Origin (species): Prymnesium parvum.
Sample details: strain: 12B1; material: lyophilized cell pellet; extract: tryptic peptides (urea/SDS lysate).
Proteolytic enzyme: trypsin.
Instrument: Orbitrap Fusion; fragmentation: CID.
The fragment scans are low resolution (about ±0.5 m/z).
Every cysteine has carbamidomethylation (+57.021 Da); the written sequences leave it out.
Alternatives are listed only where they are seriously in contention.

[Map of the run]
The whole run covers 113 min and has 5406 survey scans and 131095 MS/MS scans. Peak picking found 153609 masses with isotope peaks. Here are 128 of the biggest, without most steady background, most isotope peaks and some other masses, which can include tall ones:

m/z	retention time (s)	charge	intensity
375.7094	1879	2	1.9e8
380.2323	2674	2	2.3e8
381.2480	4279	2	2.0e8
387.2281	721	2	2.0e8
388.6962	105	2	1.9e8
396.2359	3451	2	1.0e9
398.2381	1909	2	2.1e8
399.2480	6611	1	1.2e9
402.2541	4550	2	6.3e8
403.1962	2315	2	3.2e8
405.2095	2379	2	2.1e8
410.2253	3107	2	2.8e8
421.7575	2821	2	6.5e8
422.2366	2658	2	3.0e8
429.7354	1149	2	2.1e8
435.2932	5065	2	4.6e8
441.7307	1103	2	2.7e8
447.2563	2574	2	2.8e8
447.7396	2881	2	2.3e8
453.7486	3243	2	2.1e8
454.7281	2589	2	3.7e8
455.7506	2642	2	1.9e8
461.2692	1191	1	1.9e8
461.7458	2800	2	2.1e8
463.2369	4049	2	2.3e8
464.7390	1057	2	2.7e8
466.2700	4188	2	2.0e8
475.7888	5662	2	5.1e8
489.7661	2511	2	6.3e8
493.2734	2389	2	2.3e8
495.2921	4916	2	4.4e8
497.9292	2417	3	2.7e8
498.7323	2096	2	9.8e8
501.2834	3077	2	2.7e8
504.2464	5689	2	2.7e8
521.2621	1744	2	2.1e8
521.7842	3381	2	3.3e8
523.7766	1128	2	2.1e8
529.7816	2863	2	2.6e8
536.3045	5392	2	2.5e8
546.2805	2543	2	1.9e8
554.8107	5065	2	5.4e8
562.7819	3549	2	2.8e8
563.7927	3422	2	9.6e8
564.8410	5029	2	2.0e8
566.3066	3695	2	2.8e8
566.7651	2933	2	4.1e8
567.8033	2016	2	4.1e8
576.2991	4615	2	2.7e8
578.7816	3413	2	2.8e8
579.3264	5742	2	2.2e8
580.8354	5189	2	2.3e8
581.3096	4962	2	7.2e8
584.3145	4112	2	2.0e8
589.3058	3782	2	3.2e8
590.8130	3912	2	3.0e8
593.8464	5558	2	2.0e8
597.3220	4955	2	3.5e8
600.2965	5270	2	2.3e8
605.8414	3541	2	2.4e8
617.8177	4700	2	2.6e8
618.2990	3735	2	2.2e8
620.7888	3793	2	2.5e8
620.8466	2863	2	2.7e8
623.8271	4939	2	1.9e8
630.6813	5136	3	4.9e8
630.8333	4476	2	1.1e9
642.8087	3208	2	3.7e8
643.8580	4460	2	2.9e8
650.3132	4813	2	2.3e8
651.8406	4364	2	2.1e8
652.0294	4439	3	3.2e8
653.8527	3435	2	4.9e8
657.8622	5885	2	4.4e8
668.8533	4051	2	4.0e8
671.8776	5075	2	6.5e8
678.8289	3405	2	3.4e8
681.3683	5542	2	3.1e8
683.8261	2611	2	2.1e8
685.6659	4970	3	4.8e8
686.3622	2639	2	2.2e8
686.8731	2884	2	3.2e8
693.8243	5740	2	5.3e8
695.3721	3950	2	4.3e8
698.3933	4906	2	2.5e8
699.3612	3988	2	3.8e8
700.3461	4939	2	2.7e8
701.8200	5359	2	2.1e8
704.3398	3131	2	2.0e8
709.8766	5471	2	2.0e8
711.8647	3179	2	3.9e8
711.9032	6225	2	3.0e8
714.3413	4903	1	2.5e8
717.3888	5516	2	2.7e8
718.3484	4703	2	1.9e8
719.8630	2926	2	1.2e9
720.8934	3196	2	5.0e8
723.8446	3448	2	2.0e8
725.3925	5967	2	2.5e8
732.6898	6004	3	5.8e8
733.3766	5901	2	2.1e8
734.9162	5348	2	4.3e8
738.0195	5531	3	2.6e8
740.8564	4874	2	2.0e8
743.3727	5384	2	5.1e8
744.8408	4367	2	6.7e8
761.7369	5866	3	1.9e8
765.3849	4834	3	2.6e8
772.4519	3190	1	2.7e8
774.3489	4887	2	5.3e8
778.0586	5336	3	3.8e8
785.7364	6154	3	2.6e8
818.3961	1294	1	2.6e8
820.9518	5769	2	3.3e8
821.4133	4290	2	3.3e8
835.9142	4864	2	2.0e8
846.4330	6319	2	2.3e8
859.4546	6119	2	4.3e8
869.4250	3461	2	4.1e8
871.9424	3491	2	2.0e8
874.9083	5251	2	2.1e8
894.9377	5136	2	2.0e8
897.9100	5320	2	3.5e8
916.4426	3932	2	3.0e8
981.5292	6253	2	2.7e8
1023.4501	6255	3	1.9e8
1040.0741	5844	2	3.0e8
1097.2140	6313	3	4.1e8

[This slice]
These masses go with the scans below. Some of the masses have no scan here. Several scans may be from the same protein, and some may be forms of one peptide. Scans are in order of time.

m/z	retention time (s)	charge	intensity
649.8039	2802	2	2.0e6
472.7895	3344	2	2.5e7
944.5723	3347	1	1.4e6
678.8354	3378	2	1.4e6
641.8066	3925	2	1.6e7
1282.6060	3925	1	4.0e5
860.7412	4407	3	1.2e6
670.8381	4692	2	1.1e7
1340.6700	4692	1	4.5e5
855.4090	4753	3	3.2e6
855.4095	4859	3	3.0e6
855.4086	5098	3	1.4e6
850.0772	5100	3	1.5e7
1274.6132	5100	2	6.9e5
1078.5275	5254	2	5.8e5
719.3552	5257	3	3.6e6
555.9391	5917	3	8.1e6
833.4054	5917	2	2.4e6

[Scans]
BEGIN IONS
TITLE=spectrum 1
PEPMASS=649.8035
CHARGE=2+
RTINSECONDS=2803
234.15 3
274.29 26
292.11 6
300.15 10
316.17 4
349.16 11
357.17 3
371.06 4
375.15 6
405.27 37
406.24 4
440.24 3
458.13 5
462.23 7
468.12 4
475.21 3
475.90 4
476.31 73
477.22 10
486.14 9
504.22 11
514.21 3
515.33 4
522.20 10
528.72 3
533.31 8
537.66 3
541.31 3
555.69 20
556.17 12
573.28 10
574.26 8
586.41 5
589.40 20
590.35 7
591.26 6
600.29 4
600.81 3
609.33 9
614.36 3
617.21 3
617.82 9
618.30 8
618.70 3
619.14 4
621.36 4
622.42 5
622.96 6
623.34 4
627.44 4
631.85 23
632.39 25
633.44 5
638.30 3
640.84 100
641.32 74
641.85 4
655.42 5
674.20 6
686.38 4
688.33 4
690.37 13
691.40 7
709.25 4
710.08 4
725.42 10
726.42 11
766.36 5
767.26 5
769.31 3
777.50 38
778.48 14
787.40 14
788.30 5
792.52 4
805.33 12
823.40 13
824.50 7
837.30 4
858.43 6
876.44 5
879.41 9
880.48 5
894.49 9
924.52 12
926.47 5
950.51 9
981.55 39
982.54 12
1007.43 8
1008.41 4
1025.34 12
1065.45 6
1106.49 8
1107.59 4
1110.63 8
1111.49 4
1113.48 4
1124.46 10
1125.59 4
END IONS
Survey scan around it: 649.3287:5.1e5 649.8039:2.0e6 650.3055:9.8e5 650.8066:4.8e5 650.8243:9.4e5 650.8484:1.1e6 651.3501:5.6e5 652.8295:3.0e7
Best hit: STEGM(+15.99)STIAMVR
Confidence: 99%
Other candidates: none
Source protein: Mitochondrial-processing peptidase subunit alpha (AB1Y20_007074, A0AB34J273)
Peak labels:
mz,ion
274.29,y2
300.15,b3-H2O
357.17,b4-H2O
375.15,b4
405.27,y3
406.24,y3 iso1
476.31,y4
477.22,y4 iso1
504.22,b5-H2O
522.20,b5
589.40,y5
590.35,y5 iso1
609.33,b6
640.84,precursor-H2O^2
690.37,y6
691.40,y6 iso1
777.50,y7
778.48,y7 iso1
805.33,b8-H2O
823.40,b8
824.50,b8 iso1
876.44,b9-H2O
894.49,b9
924.52,y8
981.55,y9
982.54,y9 iso1
1007.43,b10-H2O
1008.41,b10-H2O iso1
1025.34,b10
1106.49,b11-H2O
1107.59,b11-H2O iso1
1110.63,y10
1111.49,y10 iso1
1124.46,b11
1125.59,b11 iso1

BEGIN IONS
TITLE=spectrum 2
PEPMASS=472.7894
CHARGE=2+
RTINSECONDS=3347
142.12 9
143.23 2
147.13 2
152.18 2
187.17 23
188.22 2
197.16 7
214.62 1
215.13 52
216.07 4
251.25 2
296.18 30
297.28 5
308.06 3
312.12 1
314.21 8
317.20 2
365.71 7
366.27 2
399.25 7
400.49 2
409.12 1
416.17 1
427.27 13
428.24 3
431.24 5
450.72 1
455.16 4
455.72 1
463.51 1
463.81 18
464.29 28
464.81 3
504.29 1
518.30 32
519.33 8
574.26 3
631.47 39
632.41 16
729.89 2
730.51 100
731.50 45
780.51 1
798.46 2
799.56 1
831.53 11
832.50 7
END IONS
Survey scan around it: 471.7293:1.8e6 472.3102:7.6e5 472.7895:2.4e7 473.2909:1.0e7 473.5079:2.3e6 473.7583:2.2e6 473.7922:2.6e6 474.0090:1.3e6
Best hit: ITVLSNGLK
Confidence: 99%
Other candidates: none
Source protein: Mitochondrial-processing peptidase subunit alpha (AB1Y20_007074, A0AB34J273)
Peak labels:
mz,ion
147.13,y1
187.17,a2
197.16,b2-H2O
215.13,b2
296.18,b3-H2O
314.21,b3
317.20,y3
365.71,y7^2
399.25,a4
427.27,b4
428.24,b4 iso1
431.24,y4
463.81,precursor-H2O^2
518.30,y5
519.33,y5 iso1
631.47,y6
632.41,y6 iso1
730.51,y7
731.50,y7 iso1
780.51,b8-H2O
798.46,b8
799.56,b8 iso1
831.53,y8
832.50,y8 iso1

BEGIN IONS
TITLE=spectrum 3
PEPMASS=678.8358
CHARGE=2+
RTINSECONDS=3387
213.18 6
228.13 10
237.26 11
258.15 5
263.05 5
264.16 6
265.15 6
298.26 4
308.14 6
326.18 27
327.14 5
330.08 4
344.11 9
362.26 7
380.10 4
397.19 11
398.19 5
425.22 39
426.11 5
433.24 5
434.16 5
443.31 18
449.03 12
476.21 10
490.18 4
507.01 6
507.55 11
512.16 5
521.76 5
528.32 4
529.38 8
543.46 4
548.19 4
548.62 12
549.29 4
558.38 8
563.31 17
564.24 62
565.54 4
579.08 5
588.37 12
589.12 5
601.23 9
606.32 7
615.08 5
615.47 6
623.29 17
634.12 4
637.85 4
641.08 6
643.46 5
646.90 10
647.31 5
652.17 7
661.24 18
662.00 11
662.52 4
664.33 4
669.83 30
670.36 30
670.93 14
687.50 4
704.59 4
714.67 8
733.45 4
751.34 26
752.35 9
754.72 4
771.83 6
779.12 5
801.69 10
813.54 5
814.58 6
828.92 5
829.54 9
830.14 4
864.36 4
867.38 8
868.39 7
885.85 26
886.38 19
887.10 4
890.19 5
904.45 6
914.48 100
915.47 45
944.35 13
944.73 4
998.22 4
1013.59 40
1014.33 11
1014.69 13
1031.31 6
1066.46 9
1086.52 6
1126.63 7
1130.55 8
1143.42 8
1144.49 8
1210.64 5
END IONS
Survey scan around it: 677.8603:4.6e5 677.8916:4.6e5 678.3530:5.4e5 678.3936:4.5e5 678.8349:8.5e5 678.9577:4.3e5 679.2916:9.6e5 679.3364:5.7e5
Best hit: ETIVYQM(+15.99)DTLK
Confidence: 99%
Other candidates: none
Source protein: Mitochondrial-processing peptidase subunit alpha (AB1Y20_007074, A0AB34J273)
Peak labels:
mz,ion
213.18,b2-H2O
326.18,b3-H2O
344.11,b3
425.22,b4-H2O
426.11,b4-H2O iso1
443.31,b4
476.21,y4
507.55,y8^2
564.24,y9^2
588.37,b5-H2O
623.29,y5
669.83,precursor-H2O^2
733.45,y6-H2O
751.34,y6
752.35,y6 iso1
864.36,b7-NH3
914.48,y7
915.47,y7 iso1
1013.59,y8
1126.63,y9

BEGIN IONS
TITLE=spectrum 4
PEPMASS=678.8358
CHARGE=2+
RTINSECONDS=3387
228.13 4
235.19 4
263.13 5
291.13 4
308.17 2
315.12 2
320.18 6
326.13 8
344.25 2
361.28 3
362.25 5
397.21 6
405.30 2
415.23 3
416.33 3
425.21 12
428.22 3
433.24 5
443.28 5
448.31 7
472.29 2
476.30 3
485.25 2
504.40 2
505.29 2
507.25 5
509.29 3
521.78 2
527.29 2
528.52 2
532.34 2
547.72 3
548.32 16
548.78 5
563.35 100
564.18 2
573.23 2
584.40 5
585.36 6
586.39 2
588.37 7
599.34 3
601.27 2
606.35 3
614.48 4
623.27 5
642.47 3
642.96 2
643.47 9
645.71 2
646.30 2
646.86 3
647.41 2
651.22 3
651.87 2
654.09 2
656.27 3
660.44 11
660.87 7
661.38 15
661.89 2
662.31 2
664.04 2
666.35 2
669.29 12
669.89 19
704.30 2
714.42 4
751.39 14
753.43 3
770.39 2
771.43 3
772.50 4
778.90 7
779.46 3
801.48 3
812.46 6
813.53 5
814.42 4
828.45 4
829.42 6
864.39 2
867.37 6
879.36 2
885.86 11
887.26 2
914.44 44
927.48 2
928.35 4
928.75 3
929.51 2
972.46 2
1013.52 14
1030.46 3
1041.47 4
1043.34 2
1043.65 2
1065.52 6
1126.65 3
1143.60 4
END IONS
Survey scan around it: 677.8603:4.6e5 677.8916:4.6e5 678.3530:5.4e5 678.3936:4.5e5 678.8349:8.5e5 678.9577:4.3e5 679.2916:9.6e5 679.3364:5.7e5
Same precursor as scan 3 and at about the same time. Shared peaks include that scan's b4, y4, y5, y6, y7, y8 and y9.
Best hit: ETIVYQM(+15.99)DTLK
Confidence: 99%
Other candidates: none
Source protein: Mitochondrial-processing peptidase subunit alpha (AB1Y20_007074, A0AB34J273)
Peak labels:
mz,ion
326.13,b3-H2O
361.28,y3
415.23,a4
425.21,b4-H2O
443.28,b4
476.30,y4
563.35,y9^2
588.37,b5-H2O
623.27,y5
669.89,precursor-H2O^2
751.39,y6
864.39,b7-NH3
914.44,y7
1013.52,y8
1126.65,y9

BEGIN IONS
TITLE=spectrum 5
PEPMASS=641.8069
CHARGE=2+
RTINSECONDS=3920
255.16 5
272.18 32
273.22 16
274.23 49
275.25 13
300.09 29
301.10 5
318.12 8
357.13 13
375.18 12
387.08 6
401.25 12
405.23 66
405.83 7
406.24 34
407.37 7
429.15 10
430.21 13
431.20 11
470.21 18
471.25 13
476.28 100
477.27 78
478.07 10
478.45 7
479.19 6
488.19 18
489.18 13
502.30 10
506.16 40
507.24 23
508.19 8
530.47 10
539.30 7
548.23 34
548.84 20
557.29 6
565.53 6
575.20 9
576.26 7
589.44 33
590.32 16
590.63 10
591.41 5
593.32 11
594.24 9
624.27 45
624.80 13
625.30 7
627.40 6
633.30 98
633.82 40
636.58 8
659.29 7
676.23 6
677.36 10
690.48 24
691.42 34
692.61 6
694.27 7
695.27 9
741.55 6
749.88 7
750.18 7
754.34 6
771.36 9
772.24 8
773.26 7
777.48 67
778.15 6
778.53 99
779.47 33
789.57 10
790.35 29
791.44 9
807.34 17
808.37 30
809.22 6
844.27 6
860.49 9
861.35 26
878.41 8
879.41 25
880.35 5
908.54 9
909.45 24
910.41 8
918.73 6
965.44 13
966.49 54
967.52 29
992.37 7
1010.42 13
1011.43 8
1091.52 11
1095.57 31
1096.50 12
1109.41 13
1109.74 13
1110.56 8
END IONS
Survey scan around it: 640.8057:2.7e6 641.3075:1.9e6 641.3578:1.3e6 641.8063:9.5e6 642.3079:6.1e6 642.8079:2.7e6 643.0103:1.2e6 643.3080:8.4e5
Compared with scan 1, this peptide measures about 15.99 Da lighter. Shared peaks include scan 1's b4, y2, y3, y4, y5, y6 and y7. Shifted by that mass: that scan's b5 to 506.16, b6 to 593.32, b8 to 807.34, b9 to 878.41, y8 to 908.54.
Best hit: STEGMSTIAMVR
Confidence: 99%
Other candidates: none
Source protein: Mitochondrial-processing peptidase subunit alpha (AB1Y20_007074, A0AB34J273)
Peak labels:
mz,ion
274.23,y2
300.09,b3-H2O
318.12,b3
357.13,b4-H2O
375.18,b4
405.23,y3
476.28,y4
488.19,b5-H2O
506.16,b5
575.20,b6-H2O
589.44,y5
590.32,y5 iso1
593.32,b6
633.30,precursor-H2O^2
676.23,b7-H2O
690.48,y6
694.27,b7
777.48,y7
807.34,b8
860.49,b9-H2O
878.41,b9
908.54,y8
965.44,y9

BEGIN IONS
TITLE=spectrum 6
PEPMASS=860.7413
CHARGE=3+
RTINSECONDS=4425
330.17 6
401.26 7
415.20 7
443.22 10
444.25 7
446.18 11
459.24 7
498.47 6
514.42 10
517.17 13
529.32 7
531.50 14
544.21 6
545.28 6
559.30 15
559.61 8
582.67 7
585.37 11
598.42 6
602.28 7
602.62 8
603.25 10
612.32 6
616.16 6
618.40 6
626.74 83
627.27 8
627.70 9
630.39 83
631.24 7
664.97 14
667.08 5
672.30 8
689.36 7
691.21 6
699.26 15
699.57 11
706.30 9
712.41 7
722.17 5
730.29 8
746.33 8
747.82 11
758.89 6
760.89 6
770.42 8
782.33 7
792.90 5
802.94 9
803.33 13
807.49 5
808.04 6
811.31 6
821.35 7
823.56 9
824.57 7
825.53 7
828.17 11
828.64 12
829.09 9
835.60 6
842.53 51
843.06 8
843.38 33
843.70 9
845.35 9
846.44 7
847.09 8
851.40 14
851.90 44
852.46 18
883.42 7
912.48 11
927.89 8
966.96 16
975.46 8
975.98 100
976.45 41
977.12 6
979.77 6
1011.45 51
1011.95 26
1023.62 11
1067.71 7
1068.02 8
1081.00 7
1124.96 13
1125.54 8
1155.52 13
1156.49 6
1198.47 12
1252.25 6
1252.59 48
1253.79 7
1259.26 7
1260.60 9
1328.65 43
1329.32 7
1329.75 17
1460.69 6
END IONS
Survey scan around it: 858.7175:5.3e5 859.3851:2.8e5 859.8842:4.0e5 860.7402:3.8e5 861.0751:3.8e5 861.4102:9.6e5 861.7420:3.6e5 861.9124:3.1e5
Best hit: AIFGGLAPGKPM(+15.99)ATPPSNYEGGEM(+15.99)R
Confidence: 90%
Other candidates: none
Source protein: Mitochondrial-processing peptidase subunit alpha (AB1Y20_007074, A0AB34J273)
Peak labels:
mz,ion
446.18,b5
559.30,b6
626.74,y11^2
630.39,b7
631.24,b7 iso1
664.97,b14^2
912.48,b10
966.96,y18-H2O^2
975.98,y18^2
1011.45,y19^2
1068.02,y20^2
1124.96,y22^2
1155.52,y10
1198.47,y23^2
1252.59,y11
1328.65,b14

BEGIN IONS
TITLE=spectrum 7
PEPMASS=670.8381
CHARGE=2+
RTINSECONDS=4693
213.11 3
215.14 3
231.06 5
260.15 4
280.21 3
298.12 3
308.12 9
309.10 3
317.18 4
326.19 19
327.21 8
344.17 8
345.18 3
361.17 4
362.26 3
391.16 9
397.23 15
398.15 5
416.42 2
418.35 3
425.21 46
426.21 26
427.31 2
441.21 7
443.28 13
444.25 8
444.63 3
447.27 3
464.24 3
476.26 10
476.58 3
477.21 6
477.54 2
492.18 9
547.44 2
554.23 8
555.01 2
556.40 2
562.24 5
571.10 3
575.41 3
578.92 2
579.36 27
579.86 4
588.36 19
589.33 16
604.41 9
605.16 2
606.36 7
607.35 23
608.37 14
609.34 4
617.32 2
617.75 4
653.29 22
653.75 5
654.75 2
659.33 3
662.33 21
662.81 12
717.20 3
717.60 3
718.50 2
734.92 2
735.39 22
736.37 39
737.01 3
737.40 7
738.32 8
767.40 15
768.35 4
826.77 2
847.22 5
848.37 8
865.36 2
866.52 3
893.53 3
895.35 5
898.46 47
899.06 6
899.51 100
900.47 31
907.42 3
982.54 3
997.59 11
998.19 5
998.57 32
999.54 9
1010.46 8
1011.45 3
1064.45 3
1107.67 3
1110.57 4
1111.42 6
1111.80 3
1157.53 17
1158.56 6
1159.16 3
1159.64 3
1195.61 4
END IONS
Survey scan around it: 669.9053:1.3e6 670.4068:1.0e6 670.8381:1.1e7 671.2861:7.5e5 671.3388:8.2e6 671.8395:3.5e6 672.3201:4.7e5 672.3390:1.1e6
Against scan 3, the neutral mass is about 16.00 Da lighter. Shared peaks include scan 3's b3, b4 and y4. Moved by the same mass: scan 3's y5 to 607.35, y6 to 735.39, y7 to 898.46, y8 to 997.59, y9 to 1110.57.
Best hit: ETIVYQMDTLK
Confidence: 99%
Other candidates: none
Source protein: Mitochondrial-processing peptidase subunit alpha (AB1Y20_007074, A0AB34J273)
Peak labels:
mz,ion
213.11,b2-H2O
231.06,b2
260.15,y2
326.19,b3-H2O
344.17,b3
361.17,y3
425.21,b4-H2O
443.28,b4
476.26,y4
588.36,b5-H2O
606.36,b5
607.35,y5
662.81,precursor-NH3^2
735.39,y6
848.37,b7-NH3
865.36,b7
898.46,y7
997.59,y8
1064.45,b9-NH3
1110.57,y9

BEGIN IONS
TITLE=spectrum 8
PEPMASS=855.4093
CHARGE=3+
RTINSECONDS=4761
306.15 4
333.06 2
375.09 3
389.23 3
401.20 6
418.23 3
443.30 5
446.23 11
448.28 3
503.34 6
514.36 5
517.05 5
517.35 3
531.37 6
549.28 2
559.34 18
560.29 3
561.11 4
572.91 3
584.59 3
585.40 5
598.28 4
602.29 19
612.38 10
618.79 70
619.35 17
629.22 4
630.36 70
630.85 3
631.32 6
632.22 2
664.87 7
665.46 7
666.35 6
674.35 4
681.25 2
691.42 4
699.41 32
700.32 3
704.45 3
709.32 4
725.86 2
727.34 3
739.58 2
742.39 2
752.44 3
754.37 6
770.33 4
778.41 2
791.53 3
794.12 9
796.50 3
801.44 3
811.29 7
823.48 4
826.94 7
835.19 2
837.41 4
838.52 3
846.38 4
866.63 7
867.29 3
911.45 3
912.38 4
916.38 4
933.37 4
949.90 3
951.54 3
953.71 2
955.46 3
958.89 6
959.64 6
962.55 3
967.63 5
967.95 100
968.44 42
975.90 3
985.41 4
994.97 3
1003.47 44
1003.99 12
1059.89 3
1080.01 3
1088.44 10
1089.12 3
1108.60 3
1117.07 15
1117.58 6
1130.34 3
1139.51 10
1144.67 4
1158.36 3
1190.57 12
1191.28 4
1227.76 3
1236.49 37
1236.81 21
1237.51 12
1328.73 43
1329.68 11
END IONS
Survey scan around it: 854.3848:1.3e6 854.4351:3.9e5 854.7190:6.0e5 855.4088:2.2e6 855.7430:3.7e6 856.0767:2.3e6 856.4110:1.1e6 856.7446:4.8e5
Compared with scan 6, the neutral mass is about 16.00 Da lighter. Recurring here: that scan's b5, b6, b7, b14 and b14^2. Moved by the same mass, divided by the ion's charge: that scan's y10 to 1139.51, y11 to 1236.49, y11^2 to 618.79, y18^2 to 967.95, y19^2 to 1003.47.
Best hit: AIFGGLAPGKPM(+15.99)ATPPSNYEGGEMR
Confidence: 99%
Other candidates: none
Source protein: Mitochondrial-processing peptidase subunit alpha (AB1Y20_007074, A0AB34J273)
Peak labels:
mz,ion
306.15,y2
389.23,b4
446.23,b5
549.28,y5
559.34,b6
560.29,b6 iso1
602.29,a7
612.38,b7-H2O
618.79,y11^2
630.36,b7
664.87,b14^2
699.41,a8
727.34,b8
778.41,y14^2
794.12,y23^3
826.94,y15^2
955.46,y8
967.95,y18^2
1003.47,y19^2
1088.44,y21^2
1117.07,y22^2
1139.51,y10
1190.57,y23^2
1227.76,b13
1236.49,y11
1328.73,b14
1329.68,b14 iso1

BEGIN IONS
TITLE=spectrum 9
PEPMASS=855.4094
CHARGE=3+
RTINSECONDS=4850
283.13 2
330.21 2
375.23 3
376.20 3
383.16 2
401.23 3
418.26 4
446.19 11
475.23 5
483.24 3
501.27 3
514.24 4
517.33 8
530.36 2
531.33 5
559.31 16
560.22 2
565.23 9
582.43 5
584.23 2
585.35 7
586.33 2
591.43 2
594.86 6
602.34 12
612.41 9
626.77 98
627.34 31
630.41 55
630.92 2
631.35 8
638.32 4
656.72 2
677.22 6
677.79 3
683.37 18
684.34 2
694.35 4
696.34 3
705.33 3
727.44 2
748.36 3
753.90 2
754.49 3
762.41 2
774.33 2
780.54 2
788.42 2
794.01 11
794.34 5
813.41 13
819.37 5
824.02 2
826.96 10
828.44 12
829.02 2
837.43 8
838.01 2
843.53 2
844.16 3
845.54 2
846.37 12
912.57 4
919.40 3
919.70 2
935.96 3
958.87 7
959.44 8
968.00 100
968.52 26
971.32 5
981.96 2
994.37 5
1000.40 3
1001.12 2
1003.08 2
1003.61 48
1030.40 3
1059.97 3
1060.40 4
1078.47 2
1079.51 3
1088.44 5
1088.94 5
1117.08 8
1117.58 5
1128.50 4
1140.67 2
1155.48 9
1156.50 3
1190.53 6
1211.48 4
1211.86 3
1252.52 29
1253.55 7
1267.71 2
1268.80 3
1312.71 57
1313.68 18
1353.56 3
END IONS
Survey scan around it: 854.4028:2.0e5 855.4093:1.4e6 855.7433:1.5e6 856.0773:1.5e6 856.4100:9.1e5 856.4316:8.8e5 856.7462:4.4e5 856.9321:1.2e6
Same precursor as scan 8. A modification may sit on another residue here, which would move the fragments between the two sites. Recurring here: that scan's b7, b8, y15^2, y18^2, y19^2, y22^2, y23^2 and y23^3.
Best hit: AIFGGLAPGKPMATPPSNYEGGEM(+15.99)R
Confidence: 99%
Other candidates: none
Source protein: Mitochondrial-processing peptidase subunit alpha (AB1Y20_007074, A0AB34J273)
Peak labels:
mz,ion
446.19,b5
559.31,b6
560.22,b6 iso1
565.23,y5
602.34,a7
612.41,b7-H2O
626.77,y11^2
630.41,b7
694.35,y6
705.33,b15^2
727.44,b8
794.01,y23^3
826.96,y15^2
912.57,b10
919.40,y17^2
935.96,b19^2
968.00,y18^2
971.32,y8
1003.61,y19^2
1059.97,y20^2
1117.08,y22^2
1140.67,b12
1155.48,y10
1156.50,y10 iso1
1190.53,y23^2
1252.52,y11
1253.55,y11 iso1
1312.71,b14
1313.68,b14 iso1
1353.56,y12

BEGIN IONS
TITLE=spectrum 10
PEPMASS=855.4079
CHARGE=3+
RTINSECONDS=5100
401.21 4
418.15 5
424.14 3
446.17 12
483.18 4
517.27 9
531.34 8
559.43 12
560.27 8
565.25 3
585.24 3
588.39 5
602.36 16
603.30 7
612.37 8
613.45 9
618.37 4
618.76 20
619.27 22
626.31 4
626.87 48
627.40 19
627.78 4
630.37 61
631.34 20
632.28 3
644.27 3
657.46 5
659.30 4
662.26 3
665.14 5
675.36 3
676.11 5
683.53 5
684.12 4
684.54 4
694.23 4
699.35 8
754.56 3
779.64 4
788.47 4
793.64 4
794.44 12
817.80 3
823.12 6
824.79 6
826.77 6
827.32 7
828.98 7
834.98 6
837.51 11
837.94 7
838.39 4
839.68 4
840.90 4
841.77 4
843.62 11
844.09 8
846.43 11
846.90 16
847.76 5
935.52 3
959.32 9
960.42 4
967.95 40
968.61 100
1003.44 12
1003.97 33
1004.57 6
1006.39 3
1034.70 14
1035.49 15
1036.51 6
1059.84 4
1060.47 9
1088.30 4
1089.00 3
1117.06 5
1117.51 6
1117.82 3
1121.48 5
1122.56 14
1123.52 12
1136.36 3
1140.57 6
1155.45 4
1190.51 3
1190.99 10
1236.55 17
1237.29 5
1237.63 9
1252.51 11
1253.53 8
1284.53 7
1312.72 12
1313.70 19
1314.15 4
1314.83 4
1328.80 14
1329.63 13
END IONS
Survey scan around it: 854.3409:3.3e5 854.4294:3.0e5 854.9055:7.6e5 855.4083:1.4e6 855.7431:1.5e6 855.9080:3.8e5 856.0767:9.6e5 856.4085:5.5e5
The same precursor as scan 8, but 6 min later. A modification may sit on another residue here, which would move the fragments between the two sites. Shared peaks include scan 8's b5, b6, b7, y18^2, y19^2, y22^2, y23^2 and y23^3.
Best hit: AIFGGLAPGKPMATPPSNYEGGEM(+15.99)R
Confidence: 80%
Other candidates: AIFGGLAPGKPM(+15.99)ATPPSNYEGGEMR (prob. 20%)
The peaks do not settle the modification site.
Source protein: Mitochondrial-processing peptidase subunit alpha (AB1Y20_007074, A0AB34J273)
Peak labels for the first candidate:
mz,ion
446.17,b5
559.43,b6
565.25,y5
602.36,a7
612.37,b7-H2O
613.45,y17^3
626.87,y11^2
630.37,b7
631.34,b7 iso1
694.23,y6
794.44,y23^3
967.95,y18^2
1003.44,y19^2
1060.47,y20^2
1117.06,y22^2
1140.57,b12
1155.45,y10
1190.99,y23^2
1252.51,y11
1253.53,y11 iso1
1312.72,b14

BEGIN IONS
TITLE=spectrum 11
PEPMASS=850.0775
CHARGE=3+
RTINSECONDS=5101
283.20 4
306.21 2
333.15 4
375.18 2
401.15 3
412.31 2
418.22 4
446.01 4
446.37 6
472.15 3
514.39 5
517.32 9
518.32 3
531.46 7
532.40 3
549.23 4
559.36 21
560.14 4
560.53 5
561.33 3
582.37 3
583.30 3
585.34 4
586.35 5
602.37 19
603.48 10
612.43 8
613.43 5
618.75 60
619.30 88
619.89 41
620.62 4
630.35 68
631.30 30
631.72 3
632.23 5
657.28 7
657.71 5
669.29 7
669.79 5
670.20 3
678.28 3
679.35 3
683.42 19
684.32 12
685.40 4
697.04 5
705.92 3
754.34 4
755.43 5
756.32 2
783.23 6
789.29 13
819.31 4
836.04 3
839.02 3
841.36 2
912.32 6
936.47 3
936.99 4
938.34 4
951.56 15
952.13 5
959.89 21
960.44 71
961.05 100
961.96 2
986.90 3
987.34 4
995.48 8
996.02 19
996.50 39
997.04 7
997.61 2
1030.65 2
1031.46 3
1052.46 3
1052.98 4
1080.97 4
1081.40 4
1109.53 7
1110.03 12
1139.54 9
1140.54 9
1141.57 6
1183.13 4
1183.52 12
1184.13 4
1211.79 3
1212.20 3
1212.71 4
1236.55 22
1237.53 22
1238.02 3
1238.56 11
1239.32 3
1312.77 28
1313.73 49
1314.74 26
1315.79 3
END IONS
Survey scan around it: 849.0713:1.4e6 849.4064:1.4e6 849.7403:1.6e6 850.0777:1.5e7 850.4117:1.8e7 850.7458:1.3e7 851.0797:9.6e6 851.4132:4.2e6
Compared with scan 8, this peptide measures about 16.00 Da lighter. The peaks in common include that scan's b5, b6, b7, y2, y5, y10, y11 and y11^2. Moved by the same mass, divided by the ion's charge: that scan's b13 to 1211.79, b14 to 1312.77, y18^2 to 960.44.
Best hit: AIFGGLAPGKPMATPPSNYEGGEMR
Confidence: 99%
Other candidates: none
Source protein: Mitochondrial-processing peptidase subunit alpha (AB1Y20_007074, A0AB34J273)
Peak labels:
mz,ion
306.21,y2
446.37,b5
549.23,y5
559.36,b6
618.75,y11^2
630.35,b7
631.30,b7 iso1
678.28,y6
841.36,y7
960.44,y18^2
1139.54,y10
1140.54,b12
1141.57,b12 iso1
1211.79,b13
1236.55,y11
1312.77,b14

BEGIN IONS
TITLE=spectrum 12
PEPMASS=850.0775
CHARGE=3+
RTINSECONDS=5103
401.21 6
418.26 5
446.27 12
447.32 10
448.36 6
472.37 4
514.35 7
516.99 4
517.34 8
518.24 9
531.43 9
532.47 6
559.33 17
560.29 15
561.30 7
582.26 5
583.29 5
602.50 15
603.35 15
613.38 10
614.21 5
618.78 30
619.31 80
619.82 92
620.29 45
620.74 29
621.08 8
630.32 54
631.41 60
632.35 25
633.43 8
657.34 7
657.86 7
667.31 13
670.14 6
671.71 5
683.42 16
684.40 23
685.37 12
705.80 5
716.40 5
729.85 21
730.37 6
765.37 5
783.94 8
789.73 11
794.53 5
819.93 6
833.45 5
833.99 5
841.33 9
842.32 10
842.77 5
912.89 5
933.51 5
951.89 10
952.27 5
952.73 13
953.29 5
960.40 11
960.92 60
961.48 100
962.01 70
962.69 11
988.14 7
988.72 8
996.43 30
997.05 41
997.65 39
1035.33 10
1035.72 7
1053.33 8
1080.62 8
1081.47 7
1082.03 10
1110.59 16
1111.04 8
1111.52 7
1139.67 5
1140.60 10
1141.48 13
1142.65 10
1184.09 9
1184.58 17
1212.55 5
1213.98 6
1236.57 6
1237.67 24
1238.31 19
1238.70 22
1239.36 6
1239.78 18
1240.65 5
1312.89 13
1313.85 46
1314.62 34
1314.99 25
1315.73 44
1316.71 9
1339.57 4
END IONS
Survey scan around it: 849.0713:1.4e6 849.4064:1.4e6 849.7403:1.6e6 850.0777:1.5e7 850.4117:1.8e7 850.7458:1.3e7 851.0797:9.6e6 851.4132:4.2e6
Same precursor as scan 11 and at about the same time. The peaks in common include that scan's b7, b12, b14, y7, y10, y11, y11^2 and y18^2.
Best hit: AIFGGLAPGKPMATPPSNYEGGEMR
Confidence: 90%
Other candidates: none
Source protein: Mitochondrial-processing peptidase subunit alpha (AB1Y20_007074, A0AB34J273)
Peak labels:
mz,ion
446.27,b5
559.33,b6
618.78,y11^2
630.32,b7
841.33,y7
960.40,y18^2
1080.62,y21^2
1139.67,y10
1140.60,b12
1236.57,y11
1312.89,b14

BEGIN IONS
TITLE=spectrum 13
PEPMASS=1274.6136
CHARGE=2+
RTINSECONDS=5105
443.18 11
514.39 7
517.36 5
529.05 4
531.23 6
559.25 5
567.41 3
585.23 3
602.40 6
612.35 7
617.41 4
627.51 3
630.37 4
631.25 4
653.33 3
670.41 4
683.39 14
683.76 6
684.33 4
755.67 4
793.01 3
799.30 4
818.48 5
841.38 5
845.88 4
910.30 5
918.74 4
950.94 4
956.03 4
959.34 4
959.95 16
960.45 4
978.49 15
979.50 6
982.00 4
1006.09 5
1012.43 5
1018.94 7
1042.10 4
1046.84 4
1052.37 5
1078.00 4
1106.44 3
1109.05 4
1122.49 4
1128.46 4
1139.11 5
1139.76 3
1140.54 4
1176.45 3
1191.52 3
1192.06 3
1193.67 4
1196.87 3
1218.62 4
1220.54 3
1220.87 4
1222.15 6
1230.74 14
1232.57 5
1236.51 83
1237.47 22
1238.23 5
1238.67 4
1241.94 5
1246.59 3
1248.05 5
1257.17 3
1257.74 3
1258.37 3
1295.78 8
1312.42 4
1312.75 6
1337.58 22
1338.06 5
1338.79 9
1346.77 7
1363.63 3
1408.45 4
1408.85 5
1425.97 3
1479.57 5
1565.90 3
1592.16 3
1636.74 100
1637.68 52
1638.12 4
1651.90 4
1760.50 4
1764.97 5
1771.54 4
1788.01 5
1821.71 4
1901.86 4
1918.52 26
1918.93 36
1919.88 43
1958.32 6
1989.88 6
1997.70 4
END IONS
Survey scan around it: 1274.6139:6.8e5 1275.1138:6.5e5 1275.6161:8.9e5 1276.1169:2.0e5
Same neutral mass as scan 11, at another charge and at about the same time. Shared peaks include scan 11's b6, b7, b12, b14, y7, y11 and y18^2.
Best hit: AIFGGLAPGKPMATPPSNYEGGEMR
Confidence: 99%
Other candidates: none
Source protein: Mitochondrial-processing peptidase subunit alpha (AB1Y20_007074, A0AB34J273)
Peak labels:
mz,ion
559.25,b6
602.40,a7
612.35,b7-H2O
630.37,b7
841.38,y7
959.95,y18^2
1109.05,y22^2
1140.54,b12
1193.67,b13-H2O
1236.51,y11
1237.47,y11 iso1
1295.78,b14-NH3
1312.75,b14
1337.58,y12
1565.90,a17
1636.74,y15
1637.68,y15 iso1
1901.86,y18-NH3
1918.93,y18
1919.88,y18 iso1
1989.88,y19

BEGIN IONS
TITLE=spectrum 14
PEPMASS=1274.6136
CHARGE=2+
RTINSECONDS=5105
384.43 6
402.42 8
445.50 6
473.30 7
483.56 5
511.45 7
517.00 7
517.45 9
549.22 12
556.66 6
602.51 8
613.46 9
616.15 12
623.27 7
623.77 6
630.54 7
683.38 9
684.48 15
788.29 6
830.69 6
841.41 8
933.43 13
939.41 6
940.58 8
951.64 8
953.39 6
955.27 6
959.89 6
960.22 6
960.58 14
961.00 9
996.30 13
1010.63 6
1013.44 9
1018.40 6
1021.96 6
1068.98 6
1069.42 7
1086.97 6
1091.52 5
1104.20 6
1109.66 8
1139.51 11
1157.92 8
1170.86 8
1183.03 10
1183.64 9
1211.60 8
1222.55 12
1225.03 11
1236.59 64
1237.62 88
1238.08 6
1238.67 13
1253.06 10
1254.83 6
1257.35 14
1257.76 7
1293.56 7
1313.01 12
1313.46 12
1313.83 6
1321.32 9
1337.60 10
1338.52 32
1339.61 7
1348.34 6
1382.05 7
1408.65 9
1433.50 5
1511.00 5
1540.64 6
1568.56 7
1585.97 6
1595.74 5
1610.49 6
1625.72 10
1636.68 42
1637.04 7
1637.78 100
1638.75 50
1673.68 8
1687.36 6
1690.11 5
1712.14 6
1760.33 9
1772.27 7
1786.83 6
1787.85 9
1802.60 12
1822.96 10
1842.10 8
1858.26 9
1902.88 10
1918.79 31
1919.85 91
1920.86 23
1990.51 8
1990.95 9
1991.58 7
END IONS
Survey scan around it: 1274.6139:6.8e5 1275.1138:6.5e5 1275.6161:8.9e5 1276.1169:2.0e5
Same precursor as scan 13 and at about the same time. Shared peaks include that scan's y7, y11, y12, y15, y18 and y18^2.
Best hit: AIFGGLAPGKPMATPPSNYEGGEMR
Confidence: 90%
Other candidates: none
Source protein: Mitochondrial-processing peptidase subunit alpha (AB1Y20_007074, A0AB34J273)
Peak labels:
mz,ion
549.22,y5
602.51,a7
841.41,y7
955.27,y8
959.89,y18^2
1139.51,y10
1183.03,y23^2
1183.64,a13
1211.60,b13
1236.59,y11
1337.60,y12
1408.65,y13
1636.68,y15
1918.79,y18

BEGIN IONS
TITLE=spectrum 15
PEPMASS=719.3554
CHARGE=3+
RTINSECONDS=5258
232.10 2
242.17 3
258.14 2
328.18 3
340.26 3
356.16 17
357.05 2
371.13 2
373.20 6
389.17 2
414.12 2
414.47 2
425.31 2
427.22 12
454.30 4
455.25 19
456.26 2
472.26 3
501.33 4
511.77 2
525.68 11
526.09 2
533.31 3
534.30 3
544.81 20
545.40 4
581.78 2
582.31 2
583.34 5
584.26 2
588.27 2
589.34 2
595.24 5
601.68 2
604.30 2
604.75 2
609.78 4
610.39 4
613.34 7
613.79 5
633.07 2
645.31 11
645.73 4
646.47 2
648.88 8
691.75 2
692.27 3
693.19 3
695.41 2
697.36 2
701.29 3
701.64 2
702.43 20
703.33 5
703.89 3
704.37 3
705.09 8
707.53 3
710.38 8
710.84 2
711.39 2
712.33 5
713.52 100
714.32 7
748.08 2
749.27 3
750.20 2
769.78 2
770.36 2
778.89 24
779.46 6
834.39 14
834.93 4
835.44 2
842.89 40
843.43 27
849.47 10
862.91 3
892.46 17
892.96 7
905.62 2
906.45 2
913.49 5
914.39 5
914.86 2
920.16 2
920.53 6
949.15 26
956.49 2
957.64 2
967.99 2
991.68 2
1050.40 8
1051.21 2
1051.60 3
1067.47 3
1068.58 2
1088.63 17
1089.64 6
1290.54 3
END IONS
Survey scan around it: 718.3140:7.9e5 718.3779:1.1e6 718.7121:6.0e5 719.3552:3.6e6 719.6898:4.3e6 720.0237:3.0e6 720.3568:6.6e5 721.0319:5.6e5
Best hit: QMLVQEMAHPAAFGGSSPLGK
Confidence: 99%
Other candidates: none
Source protein: Mitochondrial-processing peptidase subunit alpha (AB1Y20_007074, A0AB34J273)
Peak labels:
mz,ion
242.17,b2-H2O
356.16,b3-NH3
357.05,b3-NH3 iso1
373.20,b3
425.31,y9^2
427.22,y14-H2O^3 or y14-NH3^3
454.30,b4-H2O
455.25,b4-NH3
456.26,b4-NH3 iso1
472.26,b4
501.33,y5
544.81,y12^2
613.34,y13^2
645.31,y7
648.88,y14^2
702.43,y8
703.33,y8 iso1
712.33,b6-NH3
713.52,precursor-H2O^3
778.89,y16^2
834.39,y17-NH3^2 or y17-H2O^2
842.89,y17^2
849.47,y9
892.46,y18^2
913.49,b8-H2O
949.15,y19^2
991.68,y11
1088.63,y12
1089.64,y12 iso1

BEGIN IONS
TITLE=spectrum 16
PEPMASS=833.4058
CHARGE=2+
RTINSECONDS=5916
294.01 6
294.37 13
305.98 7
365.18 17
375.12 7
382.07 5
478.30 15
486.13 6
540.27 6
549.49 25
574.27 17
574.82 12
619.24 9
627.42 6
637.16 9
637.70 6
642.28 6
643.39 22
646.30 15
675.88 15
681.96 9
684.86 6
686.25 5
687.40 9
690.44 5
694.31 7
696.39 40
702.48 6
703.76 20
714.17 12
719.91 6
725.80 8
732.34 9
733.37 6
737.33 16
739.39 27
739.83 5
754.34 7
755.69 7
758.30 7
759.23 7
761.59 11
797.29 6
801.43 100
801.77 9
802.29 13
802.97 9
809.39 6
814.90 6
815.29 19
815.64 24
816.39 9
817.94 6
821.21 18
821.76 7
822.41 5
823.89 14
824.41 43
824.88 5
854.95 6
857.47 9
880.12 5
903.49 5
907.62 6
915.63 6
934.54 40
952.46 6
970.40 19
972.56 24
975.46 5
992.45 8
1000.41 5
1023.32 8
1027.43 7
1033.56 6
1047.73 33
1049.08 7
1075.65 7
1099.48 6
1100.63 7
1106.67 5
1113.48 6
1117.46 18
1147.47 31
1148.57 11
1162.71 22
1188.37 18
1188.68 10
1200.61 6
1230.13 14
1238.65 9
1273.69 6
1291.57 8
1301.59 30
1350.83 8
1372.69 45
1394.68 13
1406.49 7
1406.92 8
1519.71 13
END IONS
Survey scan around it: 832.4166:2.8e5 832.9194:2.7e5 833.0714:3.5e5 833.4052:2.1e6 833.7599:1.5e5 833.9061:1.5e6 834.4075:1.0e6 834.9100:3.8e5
Best hit: TSADEDLTHFALAFK
Confidence: 99%
Other candidates: none
Source protein: Mitochondrial-processing peptidase subunit alpha (AB1Y20_007074, A0AB34J273)
Peak labels:
mz,ion
365.18,y3
375.12,b4
478.30,y4
486.13,b5-H2O
619.24,b6
646.30,y11^2
696.39,y6
703.76,y12^2
732.34,b7
739.39,y13^2
815.29,b8-H2O
824.41,precursor-H2O^2
934.54,y8
952.46,b9-H2O
970.40,b9
1047.73,y9
1099.48,b10-H2O
1117.46,b10
1162.71,y10
1188.37,b11
1291.57,y11
1301.59,b12
1372.69,b13
1519.71,b14

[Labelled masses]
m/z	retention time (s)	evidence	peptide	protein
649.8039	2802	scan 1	STEGM(+15.99)STIAMVR	Mitochondrial-processing peptidase subunit alpha (A0AB34J273)
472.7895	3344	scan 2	ITVLSNGLK	Mitochondrial-processing peptidase subunit alpha (A0AB34J273)
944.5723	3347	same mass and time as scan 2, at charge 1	ITVLSNGLK	Mitochondrial-processing peptidase subunit alpha (A0AB34J273)
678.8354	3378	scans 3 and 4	ETIVYQM(+15.99)DTLK	Mitochondrial-processing peptidase subunit alpha (A0AB34J273)
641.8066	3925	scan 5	STEGMSTIAMVR	Mitochondrial-processing peptidase subunit alpha (A0AB34J273)
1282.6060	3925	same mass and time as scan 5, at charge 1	STEGMSTIAMVR	Mitochondrial-processing peptidase subunit alpha (A0AB34J273)
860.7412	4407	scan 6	AIFGGLAPGKPM(+15.99)ATPPSNYEGGEM(+15.99)R	Mitochondrial-processing peptidase subunit alpha (A0AB34J273)
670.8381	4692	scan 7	ETIVYQMDTLK	Mitochondrial-processing peptidase subunit alpha (A0AB34J273)
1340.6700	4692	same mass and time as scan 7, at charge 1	ETIVYQMDTLK	Mitochondrial-processing peptidase subunit alpha (A0AB34J273)
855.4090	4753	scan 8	AIFGGLAPGKPM(+15.99)ATPPSNYEGGEMR	Mitochondrial-processing peptidase subunit alpha (A0AB34J273)
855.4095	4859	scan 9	AIFGGLAPGKPMATPPSNYEGGEM(+15.99)R	Mitochondrial-processing peptidase subunit alpha (A0AB34J273)
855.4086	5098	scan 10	AIFGGLAPGKPMATPPSNYEGGEM(+15.99)R (site uncertain)	Mitochondrial-processing peptidase subunit alpha (A0AB34J273)
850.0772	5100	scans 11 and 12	AIFGGLAPGKPMATPPSNYEGGEMR	Mitochondrial-processing peptidase subunit alpha (A0AB34J273)
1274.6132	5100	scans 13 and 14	AIFGGLAPGKPMATPPSNYEGGEMR	Mitochondrial-processing peptidase subunit alpha (A0AB34J273)
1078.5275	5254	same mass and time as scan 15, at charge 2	QMLVQEMAHPAAFGGSSPLGK	Mitochondrial-processing peptidase subunit alpha (A0AB34J273)
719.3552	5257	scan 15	QMLVQEMAHPAAFGGSSPLGK	Mitochondrial-processing peptidase subunit alpha (A0AB34J273)
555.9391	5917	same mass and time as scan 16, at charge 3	TSADEDLTHFALAFK	Mitochondrial-processing peptidase subunit alpha (A0AB34J273)
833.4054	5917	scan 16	TSADEDLTHFALAFK	Mitochondrial-processing peptidase subunit alpha (A0AB34J273)

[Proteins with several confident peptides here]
- Scans 1, 2, 3, 4, 5, 6, 7, 8, 9, 10, 11, 12, 13, 14, 15 and 16: 6 peptides of Mitochondrial-processing peptidase subunit alpha (AB1Y20_007074, A0AB34J273). These scans cover residues 54-62, 102-113, 129-139, 182-202 and 250-289 of its 475 residues.